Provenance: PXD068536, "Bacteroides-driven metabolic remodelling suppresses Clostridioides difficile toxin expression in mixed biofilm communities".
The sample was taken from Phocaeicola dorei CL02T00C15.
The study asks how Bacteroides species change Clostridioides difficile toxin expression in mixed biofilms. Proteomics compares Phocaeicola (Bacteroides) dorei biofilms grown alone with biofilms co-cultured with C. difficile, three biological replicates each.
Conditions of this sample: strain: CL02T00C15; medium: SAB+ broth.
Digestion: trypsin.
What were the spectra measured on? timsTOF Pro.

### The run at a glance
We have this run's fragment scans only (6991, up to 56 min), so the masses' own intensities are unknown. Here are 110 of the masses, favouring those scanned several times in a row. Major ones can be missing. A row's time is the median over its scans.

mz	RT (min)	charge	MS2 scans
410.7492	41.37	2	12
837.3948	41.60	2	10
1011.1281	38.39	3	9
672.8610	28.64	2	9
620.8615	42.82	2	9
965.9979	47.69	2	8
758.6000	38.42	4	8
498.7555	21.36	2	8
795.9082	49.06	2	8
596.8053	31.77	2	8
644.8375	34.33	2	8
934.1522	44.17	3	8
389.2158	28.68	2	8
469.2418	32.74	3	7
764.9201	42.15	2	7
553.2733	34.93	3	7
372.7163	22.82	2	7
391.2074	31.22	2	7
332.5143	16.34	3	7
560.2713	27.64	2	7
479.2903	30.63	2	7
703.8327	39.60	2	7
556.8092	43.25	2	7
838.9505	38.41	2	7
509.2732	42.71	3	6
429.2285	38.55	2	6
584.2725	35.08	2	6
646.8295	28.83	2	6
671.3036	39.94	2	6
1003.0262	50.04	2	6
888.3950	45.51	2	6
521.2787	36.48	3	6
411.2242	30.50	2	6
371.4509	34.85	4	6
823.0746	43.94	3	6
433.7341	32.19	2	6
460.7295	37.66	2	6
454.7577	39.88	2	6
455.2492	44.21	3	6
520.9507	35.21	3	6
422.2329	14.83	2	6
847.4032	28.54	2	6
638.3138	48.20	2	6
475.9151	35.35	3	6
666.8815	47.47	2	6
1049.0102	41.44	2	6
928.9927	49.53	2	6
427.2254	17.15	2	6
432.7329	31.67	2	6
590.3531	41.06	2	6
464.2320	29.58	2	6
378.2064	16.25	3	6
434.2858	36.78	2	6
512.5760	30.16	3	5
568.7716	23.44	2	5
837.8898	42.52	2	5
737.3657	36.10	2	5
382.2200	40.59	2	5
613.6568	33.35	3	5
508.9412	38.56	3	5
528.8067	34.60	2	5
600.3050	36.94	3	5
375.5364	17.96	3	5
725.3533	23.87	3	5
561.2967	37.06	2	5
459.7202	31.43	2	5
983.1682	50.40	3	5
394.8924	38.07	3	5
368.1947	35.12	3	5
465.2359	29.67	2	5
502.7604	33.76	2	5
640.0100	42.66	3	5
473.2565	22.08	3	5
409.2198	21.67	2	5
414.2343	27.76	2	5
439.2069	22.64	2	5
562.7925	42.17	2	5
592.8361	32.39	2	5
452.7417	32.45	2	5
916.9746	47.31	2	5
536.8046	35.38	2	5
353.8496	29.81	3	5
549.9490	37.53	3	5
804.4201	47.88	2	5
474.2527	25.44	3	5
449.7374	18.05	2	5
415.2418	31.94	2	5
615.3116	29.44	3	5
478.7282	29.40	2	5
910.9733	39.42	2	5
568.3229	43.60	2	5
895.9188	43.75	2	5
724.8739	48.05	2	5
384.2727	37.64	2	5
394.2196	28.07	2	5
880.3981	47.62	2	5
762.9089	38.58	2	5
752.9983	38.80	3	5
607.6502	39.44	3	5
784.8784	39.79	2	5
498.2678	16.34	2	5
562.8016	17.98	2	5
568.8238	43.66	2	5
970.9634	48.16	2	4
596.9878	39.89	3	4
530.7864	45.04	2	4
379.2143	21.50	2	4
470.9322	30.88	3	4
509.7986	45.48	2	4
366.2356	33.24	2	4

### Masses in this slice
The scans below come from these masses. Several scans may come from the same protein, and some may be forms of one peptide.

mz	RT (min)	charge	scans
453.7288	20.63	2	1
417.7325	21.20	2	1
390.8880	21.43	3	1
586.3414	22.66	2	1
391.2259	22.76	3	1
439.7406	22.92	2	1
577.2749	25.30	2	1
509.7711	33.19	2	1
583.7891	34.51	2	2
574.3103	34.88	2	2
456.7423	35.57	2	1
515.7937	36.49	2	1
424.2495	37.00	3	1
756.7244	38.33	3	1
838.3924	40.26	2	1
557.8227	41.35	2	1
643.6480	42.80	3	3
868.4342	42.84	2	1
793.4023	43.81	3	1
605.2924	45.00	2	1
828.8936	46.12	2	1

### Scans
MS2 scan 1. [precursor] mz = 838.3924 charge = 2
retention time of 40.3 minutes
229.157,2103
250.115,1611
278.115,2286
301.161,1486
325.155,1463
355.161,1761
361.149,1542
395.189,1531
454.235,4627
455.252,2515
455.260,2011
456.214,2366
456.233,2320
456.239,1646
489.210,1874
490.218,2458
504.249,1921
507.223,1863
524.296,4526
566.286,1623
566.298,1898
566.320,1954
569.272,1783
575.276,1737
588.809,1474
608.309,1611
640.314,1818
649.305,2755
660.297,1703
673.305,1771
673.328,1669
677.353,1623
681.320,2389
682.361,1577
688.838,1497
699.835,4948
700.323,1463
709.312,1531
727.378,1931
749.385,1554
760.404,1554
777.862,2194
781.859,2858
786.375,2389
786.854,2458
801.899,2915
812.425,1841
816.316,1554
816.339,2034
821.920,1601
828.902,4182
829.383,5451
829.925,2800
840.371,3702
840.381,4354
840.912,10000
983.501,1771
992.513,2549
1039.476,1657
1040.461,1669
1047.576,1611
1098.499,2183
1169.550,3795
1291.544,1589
Peptide call: NYTQADGDMLISGYK
Conf.: 90%
Explained peaks:
- 250.115: a2
- 278.115: b2
- 361.149: b3-H2O
- 454.235: y4
- 489.210: b4-H2O
- 507.223: b4
- 640.314: y12-H2O++
- 649.305: y12++
- 699.835: y13++
- 829.383: precursor-H2O++
- 983.501: y9
- 1098.499: y10
- 1169.550: y11
- 1291.544: b12-H2O

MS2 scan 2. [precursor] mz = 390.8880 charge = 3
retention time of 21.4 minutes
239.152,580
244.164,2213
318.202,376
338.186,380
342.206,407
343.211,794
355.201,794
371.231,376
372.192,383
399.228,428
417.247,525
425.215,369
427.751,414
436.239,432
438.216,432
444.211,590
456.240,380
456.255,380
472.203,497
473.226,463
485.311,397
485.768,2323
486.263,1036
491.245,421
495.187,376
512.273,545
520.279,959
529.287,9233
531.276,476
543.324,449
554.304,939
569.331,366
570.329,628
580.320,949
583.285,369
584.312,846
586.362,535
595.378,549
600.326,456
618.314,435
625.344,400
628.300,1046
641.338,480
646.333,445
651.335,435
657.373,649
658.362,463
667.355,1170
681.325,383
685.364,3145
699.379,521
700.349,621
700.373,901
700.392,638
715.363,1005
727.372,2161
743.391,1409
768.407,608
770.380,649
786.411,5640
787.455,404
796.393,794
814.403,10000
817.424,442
Peptide call: ISVRPSGTEPK
Conf.: 99%
Explained peaks:
- 244.164: y2
- 343.211: int. SVR
- 355.201: y3-H2O
- 436.239: y8++
- 456.240: y4-H2O
- 472.203: int. PSGTE
- 485.768: y9++
- 520.279: y10-H2O++
- 529.287: y10++
- 531.276: y5
- 618.314: y6
- 715.363: y7

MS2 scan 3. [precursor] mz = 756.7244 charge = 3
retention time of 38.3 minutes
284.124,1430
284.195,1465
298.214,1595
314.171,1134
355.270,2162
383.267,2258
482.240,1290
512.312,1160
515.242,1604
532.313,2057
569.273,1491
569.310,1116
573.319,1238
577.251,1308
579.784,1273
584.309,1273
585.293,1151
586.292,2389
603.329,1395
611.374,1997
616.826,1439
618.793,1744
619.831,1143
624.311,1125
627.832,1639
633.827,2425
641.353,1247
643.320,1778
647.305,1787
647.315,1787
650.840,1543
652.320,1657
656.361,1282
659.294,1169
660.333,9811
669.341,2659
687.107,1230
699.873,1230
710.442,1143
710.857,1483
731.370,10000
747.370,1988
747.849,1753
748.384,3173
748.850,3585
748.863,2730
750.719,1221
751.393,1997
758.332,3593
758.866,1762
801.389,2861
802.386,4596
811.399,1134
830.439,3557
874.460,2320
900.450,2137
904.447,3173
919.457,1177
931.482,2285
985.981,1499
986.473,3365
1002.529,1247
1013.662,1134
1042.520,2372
Peptide call: AIIYADKTENFATVAGQEAQK
Conf.: 99%
Explained peaks:
- 298.214: b3
- 532.313: b5
- 585.293: y5-H2O
- 586.292: y5-NH3
- 633.827: b11++
- 660.333: y6
- 669.341: b12++
- 710.857: b13-H2O++
- 731.370: y7
- 747.370: y14++
- 750.719: precursor-H2O+++
- 830.439: y8
- 904.447: y17++
- 931.482: y9
- 985.981: y18++
- 1002.529: y10
- 1042.520: y19++
Probably mixed in: IIGVVEVNTPDQAR, charge 2, m/z 755.92; its peaks: b4 383.267, b6 611.374, b7 710.442, y7 801.389, y8 900.450

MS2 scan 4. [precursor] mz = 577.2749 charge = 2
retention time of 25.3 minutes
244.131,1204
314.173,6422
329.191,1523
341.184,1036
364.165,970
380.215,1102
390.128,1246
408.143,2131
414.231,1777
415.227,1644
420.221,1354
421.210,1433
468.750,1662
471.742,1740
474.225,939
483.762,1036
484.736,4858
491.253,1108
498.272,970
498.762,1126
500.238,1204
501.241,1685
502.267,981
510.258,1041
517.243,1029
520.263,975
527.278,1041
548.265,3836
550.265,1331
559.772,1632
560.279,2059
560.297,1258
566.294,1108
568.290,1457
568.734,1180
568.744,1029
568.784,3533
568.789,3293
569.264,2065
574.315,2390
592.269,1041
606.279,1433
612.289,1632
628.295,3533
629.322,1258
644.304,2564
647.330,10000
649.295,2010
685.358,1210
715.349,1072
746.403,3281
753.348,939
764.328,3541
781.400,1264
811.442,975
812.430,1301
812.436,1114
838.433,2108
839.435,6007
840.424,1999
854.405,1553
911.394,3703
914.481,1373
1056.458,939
Peptide call: EDYVVDQTGK
Conf.: 90%
Explained peaks:
- 390.128: b3-H2O
- 408.143: b3
- 415.227: y4-H2O
- 548.265: y5
- 606.279: b5
- 629.322: y6-H2O
- 647.330: y6
- 746.403: y7
Probably mixed in: VSDTFDTTNR, charge 2, m/z 578.27; its peaks: y4 491.253, y6 753.348, y7 854.405, y9 1056.458

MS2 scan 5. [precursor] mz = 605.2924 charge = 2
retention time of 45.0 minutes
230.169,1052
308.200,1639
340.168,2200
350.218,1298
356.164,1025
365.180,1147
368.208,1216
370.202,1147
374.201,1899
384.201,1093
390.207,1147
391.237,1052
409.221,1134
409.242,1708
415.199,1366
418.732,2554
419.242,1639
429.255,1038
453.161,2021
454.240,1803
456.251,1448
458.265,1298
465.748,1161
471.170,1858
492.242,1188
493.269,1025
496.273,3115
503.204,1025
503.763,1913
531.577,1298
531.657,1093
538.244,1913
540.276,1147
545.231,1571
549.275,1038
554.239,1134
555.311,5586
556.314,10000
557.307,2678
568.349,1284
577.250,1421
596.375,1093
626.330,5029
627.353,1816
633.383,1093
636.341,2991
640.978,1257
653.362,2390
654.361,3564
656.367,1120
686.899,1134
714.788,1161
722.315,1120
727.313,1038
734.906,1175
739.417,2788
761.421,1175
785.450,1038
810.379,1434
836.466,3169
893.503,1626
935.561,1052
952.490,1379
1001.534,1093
Peptide call: EEDPIFAFNK
Conf.: 90%
Explained peaks:
- 418.732: y7++
- 453.161: b4-H2O
- 471.170: b4
- 626.330: y5
- 739.417: y6
- 836.466: y7

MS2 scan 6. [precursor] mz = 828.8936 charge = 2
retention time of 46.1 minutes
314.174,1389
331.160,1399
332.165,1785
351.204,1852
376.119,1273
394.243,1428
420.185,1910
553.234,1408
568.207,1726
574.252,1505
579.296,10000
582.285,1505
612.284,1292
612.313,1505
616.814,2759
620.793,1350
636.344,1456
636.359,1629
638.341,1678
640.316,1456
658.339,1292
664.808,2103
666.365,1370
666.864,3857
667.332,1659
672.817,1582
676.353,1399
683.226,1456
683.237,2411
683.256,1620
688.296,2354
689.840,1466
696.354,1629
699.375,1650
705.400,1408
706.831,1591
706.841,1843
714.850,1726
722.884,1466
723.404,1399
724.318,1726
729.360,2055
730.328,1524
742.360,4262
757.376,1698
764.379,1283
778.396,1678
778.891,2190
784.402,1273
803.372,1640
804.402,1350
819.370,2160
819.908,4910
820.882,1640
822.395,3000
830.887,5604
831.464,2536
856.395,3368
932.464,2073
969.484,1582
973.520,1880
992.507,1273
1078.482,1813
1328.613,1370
Peptide call: VVMDENINYPMFGK
Conf.: 90%
Explained peaks:
- 351.204: y3
- 376.119: int. MDE
- 420.185: y7-NH3++
- 574.252: b5
- 579.296: y5
- 688.296: b6
- 742.360: y6
- 856.395: y7
- 969.484: y8
- 1078.482: b9

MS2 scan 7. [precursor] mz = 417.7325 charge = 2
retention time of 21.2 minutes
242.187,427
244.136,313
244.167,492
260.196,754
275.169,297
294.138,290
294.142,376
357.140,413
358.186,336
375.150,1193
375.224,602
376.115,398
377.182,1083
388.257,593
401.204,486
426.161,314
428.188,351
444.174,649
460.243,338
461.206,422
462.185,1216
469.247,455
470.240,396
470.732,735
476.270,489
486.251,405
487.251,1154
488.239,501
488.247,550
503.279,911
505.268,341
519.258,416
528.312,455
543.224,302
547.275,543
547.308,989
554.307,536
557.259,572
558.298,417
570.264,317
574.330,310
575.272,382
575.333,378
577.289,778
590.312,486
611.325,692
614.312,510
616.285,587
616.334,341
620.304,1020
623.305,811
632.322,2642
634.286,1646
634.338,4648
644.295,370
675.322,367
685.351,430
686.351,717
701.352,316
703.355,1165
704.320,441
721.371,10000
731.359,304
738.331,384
Peptide call: ISSATDIK
Conf.: 99%
Explained peaks:
- 242.187: y2-H2O
- 260.196: y2
- 375.150: int. SATD
- 375.224: y3
- 401.204: int. ATDI
- 460.243: b5
- 476.270: y4
- 547.275: a6
- 547.308: y5
- 557.259: b6-H2O
- 575.272: b6
- 616.334: y6-H2O
- 634.338: y6
- 703.355: y7-H2O
- 721.371: y7

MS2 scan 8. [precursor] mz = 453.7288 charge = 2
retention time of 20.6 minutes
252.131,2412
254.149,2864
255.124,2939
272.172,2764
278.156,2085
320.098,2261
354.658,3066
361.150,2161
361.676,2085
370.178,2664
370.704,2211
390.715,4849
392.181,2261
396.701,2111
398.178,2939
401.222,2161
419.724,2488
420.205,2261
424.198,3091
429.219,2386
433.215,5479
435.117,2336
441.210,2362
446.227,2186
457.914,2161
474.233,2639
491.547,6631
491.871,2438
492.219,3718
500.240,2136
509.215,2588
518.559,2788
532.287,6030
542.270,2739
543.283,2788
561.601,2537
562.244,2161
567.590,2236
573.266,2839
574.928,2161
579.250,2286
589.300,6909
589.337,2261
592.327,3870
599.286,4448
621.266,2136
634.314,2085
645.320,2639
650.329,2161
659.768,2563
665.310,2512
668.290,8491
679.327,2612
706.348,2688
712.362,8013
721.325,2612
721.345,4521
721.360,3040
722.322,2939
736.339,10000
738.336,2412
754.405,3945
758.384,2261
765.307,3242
Peptide call: GIM[+15.9949]GVGSNR
Conf.: 98%
Explained peaks:
- 254.149: b3-CH4SO
- 433.215: y4
- 474.233: b5
- 532.287: y5
- 589.300: y6
- 736.339: y7

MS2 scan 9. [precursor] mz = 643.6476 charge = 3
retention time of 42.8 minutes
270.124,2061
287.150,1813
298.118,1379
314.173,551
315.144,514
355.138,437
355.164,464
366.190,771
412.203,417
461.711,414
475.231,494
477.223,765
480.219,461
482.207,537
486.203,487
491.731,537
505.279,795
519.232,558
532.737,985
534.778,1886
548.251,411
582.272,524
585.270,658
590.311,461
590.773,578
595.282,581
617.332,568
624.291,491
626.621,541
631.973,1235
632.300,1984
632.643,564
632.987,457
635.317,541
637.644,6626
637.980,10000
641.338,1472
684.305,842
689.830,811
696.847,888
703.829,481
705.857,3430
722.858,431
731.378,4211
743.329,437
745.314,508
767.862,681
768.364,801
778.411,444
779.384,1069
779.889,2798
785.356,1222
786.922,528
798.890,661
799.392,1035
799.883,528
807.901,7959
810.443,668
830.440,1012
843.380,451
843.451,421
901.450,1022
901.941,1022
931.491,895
Peptide call: QWGFENVHTVPEQMVK
Conf.: 99%
Explained peaks:
- 287.150: a2
- 298.118: b2-NH3
- 315.144: b2
- 355.138: b3-NH3
- 366.190: y6++
- 480.219: int. ENVH
- 486.203: int. PEQM
- 505.279: y4
- 519.232: b4
- 534.778: y9++
- 585.270: int. PEQMV
- 590.773: b10-H2O++
- 637.644: precursor-H2O+++
- 637.980: precursor-NH3+++
- 641.338: y11++
- 696.847: y12-H2O++
- 703.829: b12-H2O++
- 705.857: y12++
- 731.378: y6
- 767.862: b13-H2O++
- 768.364: b13-H2O++ 13C
- 779.384: y13++
- 798.890: y14-H2O++
- 799.392: y14-NH3++
- 807.901: y14++
- 830.440: y7
- 843.380: b7-H2O
- 931.491: y8

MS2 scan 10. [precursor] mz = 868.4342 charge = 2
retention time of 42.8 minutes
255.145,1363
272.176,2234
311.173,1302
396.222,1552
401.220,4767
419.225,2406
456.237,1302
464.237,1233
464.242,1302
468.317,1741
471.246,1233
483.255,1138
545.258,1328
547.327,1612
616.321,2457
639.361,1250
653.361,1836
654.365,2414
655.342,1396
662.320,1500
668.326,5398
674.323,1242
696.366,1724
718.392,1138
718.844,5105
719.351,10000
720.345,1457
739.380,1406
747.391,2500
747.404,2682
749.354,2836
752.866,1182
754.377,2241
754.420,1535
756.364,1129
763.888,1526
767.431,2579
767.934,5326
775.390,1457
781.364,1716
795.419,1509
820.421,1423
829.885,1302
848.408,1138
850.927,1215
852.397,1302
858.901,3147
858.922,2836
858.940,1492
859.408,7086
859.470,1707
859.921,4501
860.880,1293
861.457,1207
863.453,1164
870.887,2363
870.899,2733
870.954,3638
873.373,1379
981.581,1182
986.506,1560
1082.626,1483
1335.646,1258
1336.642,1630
Peptide call: WLTPAYDAETQAEIK
Conf.: 60%
Explained peaks:
- 272.176: a2
- 401.220: b3
- 668.326: y12++
- 718.844: y13++
- 775.390: y14++
- 859.921: precursor-NH3++
- 1335.646: y12
- 1336.642: y12 13C

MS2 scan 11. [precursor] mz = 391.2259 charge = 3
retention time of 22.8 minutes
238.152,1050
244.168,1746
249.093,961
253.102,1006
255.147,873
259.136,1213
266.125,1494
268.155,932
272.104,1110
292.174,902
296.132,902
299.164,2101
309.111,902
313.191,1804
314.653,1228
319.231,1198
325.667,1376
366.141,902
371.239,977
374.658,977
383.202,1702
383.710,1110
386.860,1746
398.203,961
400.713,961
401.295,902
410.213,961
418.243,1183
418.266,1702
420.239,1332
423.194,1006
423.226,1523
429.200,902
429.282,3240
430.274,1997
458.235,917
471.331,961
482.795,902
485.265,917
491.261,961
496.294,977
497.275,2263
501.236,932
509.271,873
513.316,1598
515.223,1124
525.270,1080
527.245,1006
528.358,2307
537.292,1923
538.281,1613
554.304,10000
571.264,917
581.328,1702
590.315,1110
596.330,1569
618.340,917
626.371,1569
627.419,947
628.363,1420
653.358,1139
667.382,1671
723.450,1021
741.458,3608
Peptide call: ETTVNVVKPGK
Conf.: 90%
Explained peaks:
- 371.239: y7++
- 429.282: y4
- 527.245: b5-H2O
- 528.358: y5
- 627.419: y6
- 741.458: y7

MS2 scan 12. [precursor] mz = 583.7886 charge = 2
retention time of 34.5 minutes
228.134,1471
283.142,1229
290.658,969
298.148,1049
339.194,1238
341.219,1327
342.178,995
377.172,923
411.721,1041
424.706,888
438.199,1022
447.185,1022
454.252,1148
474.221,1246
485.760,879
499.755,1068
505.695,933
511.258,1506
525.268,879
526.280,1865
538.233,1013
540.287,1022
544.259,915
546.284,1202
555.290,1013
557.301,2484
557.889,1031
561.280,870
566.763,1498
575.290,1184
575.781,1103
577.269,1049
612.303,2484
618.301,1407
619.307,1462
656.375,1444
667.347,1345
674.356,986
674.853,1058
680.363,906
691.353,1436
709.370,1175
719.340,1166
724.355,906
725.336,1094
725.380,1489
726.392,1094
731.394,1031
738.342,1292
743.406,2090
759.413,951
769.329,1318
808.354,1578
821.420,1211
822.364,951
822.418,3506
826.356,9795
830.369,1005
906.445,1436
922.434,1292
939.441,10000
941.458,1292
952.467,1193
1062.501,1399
Peptide call: NIIGSSEFGDK
Conf.: 90%
Explained peaks:
- 228.134: b2
- 341.219: b3
- 769.329: y7
- 808.354: y8-H2O
- 826.356: y8
- 939.441: y9

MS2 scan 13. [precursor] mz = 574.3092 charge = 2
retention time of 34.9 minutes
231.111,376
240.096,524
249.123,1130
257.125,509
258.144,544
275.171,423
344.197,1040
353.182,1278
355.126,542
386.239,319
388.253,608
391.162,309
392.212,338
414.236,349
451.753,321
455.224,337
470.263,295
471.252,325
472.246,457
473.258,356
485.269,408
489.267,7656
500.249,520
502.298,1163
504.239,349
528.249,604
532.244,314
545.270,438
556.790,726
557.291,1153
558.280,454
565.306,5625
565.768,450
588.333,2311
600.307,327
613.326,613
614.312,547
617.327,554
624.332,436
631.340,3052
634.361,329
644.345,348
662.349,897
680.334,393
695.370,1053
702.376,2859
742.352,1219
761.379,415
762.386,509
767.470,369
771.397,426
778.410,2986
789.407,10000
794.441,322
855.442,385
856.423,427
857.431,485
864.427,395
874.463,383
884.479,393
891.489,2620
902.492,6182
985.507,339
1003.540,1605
Peptide call: QQLFENIQK
Conf.: 99%
Explained peaks:
- 240.096: b2-NH3
- 257.125: b2
- 258.144: y2-NH3
- 275.171: y2
- 353.182: b3-NH3
- 388.253: y3
- 391.162: int. FEN
- 485.269: y4-NH3
- 500.249: b4-NH3
- 502.298: y4
- 565.306: precursor-H2O++
- 613.326: y5-H2O
- 614.312: y5-NH3
- 631.340: y5
- 742.352: b6-H2O
- 761.379: y6-NH3
- 778.410: y6
- 855.442: b7-H2O
- 856.423: b7-NH3
- 874.463: y7-NH3
- 891.489: y7

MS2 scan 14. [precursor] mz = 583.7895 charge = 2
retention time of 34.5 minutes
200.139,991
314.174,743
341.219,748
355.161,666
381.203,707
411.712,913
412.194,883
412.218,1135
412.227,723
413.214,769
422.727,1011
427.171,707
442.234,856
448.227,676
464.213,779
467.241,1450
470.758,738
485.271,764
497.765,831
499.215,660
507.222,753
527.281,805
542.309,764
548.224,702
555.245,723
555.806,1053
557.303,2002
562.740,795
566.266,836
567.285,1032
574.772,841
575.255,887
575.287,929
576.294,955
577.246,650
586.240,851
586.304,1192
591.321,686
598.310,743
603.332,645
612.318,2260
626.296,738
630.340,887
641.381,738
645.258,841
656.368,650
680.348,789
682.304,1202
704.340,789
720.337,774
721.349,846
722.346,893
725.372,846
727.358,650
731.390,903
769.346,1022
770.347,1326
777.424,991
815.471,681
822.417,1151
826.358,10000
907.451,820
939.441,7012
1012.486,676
Same precursor as scan 12 and at about the same time. Recurring here: that scan's b3, y8 and y9.
Peptide call: NIIGSSEFGDK
Conf.: 90%
Explained peaks:
- 200.139: a2
- 341.219: b3
- 485.271: b5
- 682.304: y6
- 826.358: y8
- 939.441: y9

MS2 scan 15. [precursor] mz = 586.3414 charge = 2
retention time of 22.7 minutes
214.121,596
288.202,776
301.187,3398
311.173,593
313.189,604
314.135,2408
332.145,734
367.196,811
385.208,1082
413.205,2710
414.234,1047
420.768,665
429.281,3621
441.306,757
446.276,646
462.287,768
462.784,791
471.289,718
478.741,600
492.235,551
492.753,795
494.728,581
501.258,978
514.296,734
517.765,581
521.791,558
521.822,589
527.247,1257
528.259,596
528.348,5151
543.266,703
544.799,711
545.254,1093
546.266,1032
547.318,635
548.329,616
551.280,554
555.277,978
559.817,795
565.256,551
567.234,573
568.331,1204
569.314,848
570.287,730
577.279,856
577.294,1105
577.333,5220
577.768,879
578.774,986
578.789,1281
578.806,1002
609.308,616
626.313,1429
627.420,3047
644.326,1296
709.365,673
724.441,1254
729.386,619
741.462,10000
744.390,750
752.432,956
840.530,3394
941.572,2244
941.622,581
Same neutral mass as scan 11, in a different charge state and at about the same time. The peaks in common include that scan's y4, y5, y6 and y7.
Peptide call: ETTVNVVKPGK
Conf.: 99%
Explained peaks:
- 301.187: y3
- 313.189: int. VNV
- 314.135: b3-H2O
- 332.145: b3
- 413.205: b4-H2O
- 414.234: int. TVNV
- 420.768: y8++
- 429.281: y4
- 462.287: y9-H2O++
- 462.784: y9-NH3++
- 471.289: y9++
- 521.822: y10++
- 527.247: b5-H2O
- 528.348: y5
- 545.254: b5
- 577.333: precursor-H2O++
- 626.313: b6-H2O
- 627.420: y6
- 644.326: b6
- 724.441: y7-NH3
- 741.462: y7
- 840.530: y8
- 941.572: y9

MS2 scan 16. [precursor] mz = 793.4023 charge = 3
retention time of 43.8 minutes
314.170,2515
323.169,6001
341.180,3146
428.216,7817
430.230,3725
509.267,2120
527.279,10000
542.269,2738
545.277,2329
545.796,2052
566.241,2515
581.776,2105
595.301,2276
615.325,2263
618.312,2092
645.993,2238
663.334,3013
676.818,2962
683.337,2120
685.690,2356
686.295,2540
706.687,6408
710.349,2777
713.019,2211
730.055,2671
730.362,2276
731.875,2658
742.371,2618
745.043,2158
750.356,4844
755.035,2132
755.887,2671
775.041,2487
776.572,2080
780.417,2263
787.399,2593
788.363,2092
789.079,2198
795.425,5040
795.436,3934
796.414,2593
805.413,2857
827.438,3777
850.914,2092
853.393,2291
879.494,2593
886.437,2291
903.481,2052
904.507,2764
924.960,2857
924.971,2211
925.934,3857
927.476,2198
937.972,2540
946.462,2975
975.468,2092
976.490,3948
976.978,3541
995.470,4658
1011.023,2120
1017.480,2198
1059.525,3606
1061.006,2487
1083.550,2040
Peptide call: FIKPDTEDKDYFVTYLQQK
Conf.: 90%
Explained peaks:
- 595.301: b10++
- 676.818: b11++
- 706.687: y17+++
- 750.356: b12++
- 780.417: y6
- 787.399: precursor-H2O+++
- 879.494: y7
- 946.462: b8
- 995.470: y16++
- 1059.525: y17++

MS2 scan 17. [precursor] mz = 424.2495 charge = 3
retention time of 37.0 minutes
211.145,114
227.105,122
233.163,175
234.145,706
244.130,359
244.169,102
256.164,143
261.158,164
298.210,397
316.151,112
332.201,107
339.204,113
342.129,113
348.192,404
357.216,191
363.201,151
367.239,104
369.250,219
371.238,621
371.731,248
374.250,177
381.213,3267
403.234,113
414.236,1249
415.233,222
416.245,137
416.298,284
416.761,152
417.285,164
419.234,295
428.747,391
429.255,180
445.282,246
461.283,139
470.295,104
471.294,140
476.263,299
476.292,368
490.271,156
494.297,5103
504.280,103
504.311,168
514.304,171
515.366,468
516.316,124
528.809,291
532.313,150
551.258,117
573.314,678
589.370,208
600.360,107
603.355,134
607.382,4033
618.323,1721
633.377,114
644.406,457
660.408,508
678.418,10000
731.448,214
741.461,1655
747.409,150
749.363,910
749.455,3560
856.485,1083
Peptide call: TISIDPEVIKR
Conf.: 90%
Explained peaks:
- 371.238: y6++
- 416.298: y3
- 428.747: y7++
- 476.292: y8-H2O++
- 515.366: y4
- 528.809: y9++
- 644.406: y5
- 741.461: y6
- 856.485: y7

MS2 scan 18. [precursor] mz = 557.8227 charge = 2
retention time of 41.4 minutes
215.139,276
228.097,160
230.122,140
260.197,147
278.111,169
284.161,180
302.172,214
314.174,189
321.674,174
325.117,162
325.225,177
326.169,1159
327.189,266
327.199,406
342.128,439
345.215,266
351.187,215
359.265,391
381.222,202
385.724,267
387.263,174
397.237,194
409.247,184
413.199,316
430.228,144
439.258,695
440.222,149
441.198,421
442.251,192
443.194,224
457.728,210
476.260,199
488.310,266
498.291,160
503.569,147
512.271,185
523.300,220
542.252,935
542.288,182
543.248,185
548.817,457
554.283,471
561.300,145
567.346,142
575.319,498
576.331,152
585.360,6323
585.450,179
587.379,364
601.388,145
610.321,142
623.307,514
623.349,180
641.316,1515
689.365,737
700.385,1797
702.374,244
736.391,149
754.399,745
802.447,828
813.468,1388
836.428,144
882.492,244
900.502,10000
Against scan 17, the neutral mass is about 156.10 Da lighter. Moved by the same mass: scan 17's y3 to 260.197 (y2 here), y4 to 359.265 (y3 here), y5 to 488.310 (y4 here), y6 to 585.360 (y5 here), y7 to 700.385 (y6 here).
Peptide call: TISIDPEVIK
Conf.: 99%
Explained peaks:
- 215.139: b2
- 260.197: y2
- 284.161: b3-H2O
- 302.172: b3
- 326.169: int. IDP
- 342.128: int. DPE
- 359.265: y3
- 397.237: b4-H2O
- 413.199: int. SIDP
- 441.198: int. DPEV
- 488.310: y4
- 498.291: y9-H2O++
- 512.271: b5-H2O
- 548.817: precursor-H2O++
- 567.346: y5-H2O
- 585.360: y5
- 700.385: y6
- 813.468: y7
- 882.492: y8-H2O
- 900.502: y8

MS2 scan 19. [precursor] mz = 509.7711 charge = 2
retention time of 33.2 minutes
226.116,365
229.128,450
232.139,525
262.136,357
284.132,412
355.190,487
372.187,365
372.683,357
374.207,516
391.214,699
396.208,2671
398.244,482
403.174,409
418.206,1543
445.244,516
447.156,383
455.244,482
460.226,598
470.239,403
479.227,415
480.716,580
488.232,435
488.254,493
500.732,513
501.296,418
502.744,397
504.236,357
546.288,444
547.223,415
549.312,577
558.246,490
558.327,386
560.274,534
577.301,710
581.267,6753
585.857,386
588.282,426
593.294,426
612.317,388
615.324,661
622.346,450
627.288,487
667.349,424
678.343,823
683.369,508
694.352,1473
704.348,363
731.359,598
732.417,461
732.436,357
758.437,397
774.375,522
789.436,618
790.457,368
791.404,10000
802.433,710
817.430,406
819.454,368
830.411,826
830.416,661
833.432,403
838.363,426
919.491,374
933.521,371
Peptide call: NIPIYADGR
Conf.: 99%
Explained peaks:
- 232.139: y2
- 374.207: int. PIY
- 396.208: y7++
- 418.206: y4
- 445.244: int. PIYA
- 560.274: int. PIYAD
- 581.267: y5
- 694.352: y6
- 774.375: y7-NH3
- 791.404: y7

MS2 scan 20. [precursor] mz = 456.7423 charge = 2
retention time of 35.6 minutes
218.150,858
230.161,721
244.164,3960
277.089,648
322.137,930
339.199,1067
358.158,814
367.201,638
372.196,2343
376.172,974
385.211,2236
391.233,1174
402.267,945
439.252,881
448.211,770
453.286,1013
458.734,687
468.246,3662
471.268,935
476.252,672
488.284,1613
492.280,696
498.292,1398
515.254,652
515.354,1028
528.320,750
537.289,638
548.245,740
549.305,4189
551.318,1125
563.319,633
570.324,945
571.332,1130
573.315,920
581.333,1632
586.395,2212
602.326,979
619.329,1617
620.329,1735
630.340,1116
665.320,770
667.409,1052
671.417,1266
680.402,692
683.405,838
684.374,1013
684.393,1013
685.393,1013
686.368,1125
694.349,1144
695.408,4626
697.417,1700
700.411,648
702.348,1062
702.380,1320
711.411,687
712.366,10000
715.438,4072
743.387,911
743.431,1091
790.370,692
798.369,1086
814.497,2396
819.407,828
Peptide call: SIYGTFPK
Conf.: 99%
Explained peaks:
- 244.164: y2
- 322.137: int. YGT
- 391.233: y3
- 492.280: y4
- 549.305: y5
- 694.349: y6-H2O
- 712.366: y6
Probably mixed in: VVEALAIAK, charge 2, m/z 457.29; its peaks: y2 218.150, y5 515.354, y6 586.395, y7 715.438, y8 814.497

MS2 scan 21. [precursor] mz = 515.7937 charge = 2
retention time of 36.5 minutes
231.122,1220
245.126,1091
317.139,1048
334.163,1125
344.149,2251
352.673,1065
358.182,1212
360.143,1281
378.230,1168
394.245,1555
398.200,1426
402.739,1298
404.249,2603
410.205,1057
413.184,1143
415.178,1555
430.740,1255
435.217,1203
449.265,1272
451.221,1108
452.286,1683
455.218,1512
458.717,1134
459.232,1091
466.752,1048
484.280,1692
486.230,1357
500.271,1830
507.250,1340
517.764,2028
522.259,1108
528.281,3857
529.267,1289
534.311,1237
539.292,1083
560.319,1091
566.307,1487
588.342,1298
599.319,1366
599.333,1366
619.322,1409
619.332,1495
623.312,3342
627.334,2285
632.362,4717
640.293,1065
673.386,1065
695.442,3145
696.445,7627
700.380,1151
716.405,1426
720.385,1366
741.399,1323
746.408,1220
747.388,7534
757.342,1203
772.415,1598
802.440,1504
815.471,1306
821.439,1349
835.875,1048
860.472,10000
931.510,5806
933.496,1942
Peptide call: VALDDIAVSK
Conf.: 99%
Explained peaks:
- 404.249: y4
- 430.740: y8++
- 627.334: b6
- 632.362: y6
- 747.388: y7
- 860.472: y8
- 931.510: y9

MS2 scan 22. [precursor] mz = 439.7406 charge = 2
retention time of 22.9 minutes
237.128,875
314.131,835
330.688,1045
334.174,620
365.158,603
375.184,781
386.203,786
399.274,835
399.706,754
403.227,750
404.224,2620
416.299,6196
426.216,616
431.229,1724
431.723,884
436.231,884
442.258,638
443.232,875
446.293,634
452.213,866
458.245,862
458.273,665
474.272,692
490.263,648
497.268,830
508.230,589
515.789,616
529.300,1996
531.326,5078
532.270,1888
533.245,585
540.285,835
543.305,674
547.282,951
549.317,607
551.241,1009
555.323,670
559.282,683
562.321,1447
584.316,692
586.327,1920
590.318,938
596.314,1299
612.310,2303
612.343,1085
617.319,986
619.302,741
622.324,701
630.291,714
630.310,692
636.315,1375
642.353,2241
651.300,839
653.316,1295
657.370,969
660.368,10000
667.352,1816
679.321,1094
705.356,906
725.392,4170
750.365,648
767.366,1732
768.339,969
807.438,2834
Peptide call: AFEDIRK
Conf.: 90%
Explained peaks:
- 330.688: y5++
- 399.274: y3-NH3
- 404.224: y6++
- 416.299: y3
- 431.229: precursor-NH3++
- 531.326: y4
- 642.353: y5-H2O
- 660.368: y5
- 807.438: y6

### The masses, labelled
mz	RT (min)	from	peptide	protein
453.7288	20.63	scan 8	GIM[+15.9949]GVGSNR	Phospho-sugar mutase (A0A5C6KV42)
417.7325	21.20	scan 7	ISSATDIK	Phospho-sugar mutase (A0A5C6KV42)
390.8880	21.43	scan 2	ISVRPSGTEPK	Phospho-sugar mutase (A0A5C6KV42)
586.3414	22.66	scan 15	ETTVNVVKPGK	Phospho-sugar mutase (A0A5C6KV42)
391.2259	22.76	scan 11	ETTVNVVKPGK	Phospho-sugar mutase (A0A5C6KV42)
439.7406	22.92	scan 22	AFEDIRK	pyrF
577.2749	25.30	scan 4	EDYVVDQTGK	Major capsid protein (A0A6L3IJV6)
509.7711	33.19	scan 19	NIPIYADGR	Major capsid protein (A0A6L3IJV6)
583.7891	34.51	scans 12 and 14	NIIGSSEFGDK	Major capsid protein (A0A6L3IJV6)
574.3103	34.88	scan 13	QQLFENIQK	pyrF
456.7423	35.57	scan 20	SIYGTFPK	Major capsid protein (A0A6L3IJV6)
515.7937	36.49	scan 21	VALDDIAVSK	recQ
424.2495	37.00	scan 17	TISIDPEVIKR	Phospho-sugar mutase (A0A5C6KV42)
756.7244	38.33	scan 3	AIIYADKTENFATVAGQEAQK	pyrF
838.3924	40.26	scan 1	NYTQADGDMLISGYK	Major capsid protein (A0A6L3IJV6)
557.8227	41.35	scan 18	TISIDPEVIK	Phospho-sugar mutase (A0A5C6KV42)
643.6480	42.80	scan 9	QWGFENVHTVPEQMVK	Phospho-sugar mutase (A0A5C6KV42)
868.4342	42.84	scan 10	WLTPAYDAETQAEIK (uncertain)	Phospho-sugar mutase (A0A5C6KV42), if the peptide is right
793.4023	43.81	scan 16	FIKPDTEDKDYFVTYLQQK	Major capsid protein (A0A6L3IJV6)
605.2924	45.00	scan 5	EEDPIFAFNK	pyrF
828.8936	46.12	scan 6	VVMDENINYPMFGK	Arylsulfatase (A0A076IKU6)

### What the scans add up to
- Scans 1, 4, 12, 14, 16, 19 and 20: 6 peptides of Major capsid protein (F2Z07_25670, A0A6L3IJV6). These scans cover residues 177-195, 201-208, 219-229, 267-285 and 313-327 of its 360 residues.
- Scans 2, 7, 8, 9, 11, 15, 17 and 18: 7 peptides of Phospho-sugar mutase (FSA04_18895, A0A5C6KV42). These scans cover residues 59-67, 188-195, 220-230, 255-270, 458-468 and 534-544 of its 581 residues. Scan 10 may belong here too.
- Scans 3, 5, 13 and 22: 4 peptides of Orotidine 5'-phosphate decarboxylase (pyrF, A0AA95HK84). These scans cover residues 4-12, 35-44, 195-201 and 241-261 of its 272 residues.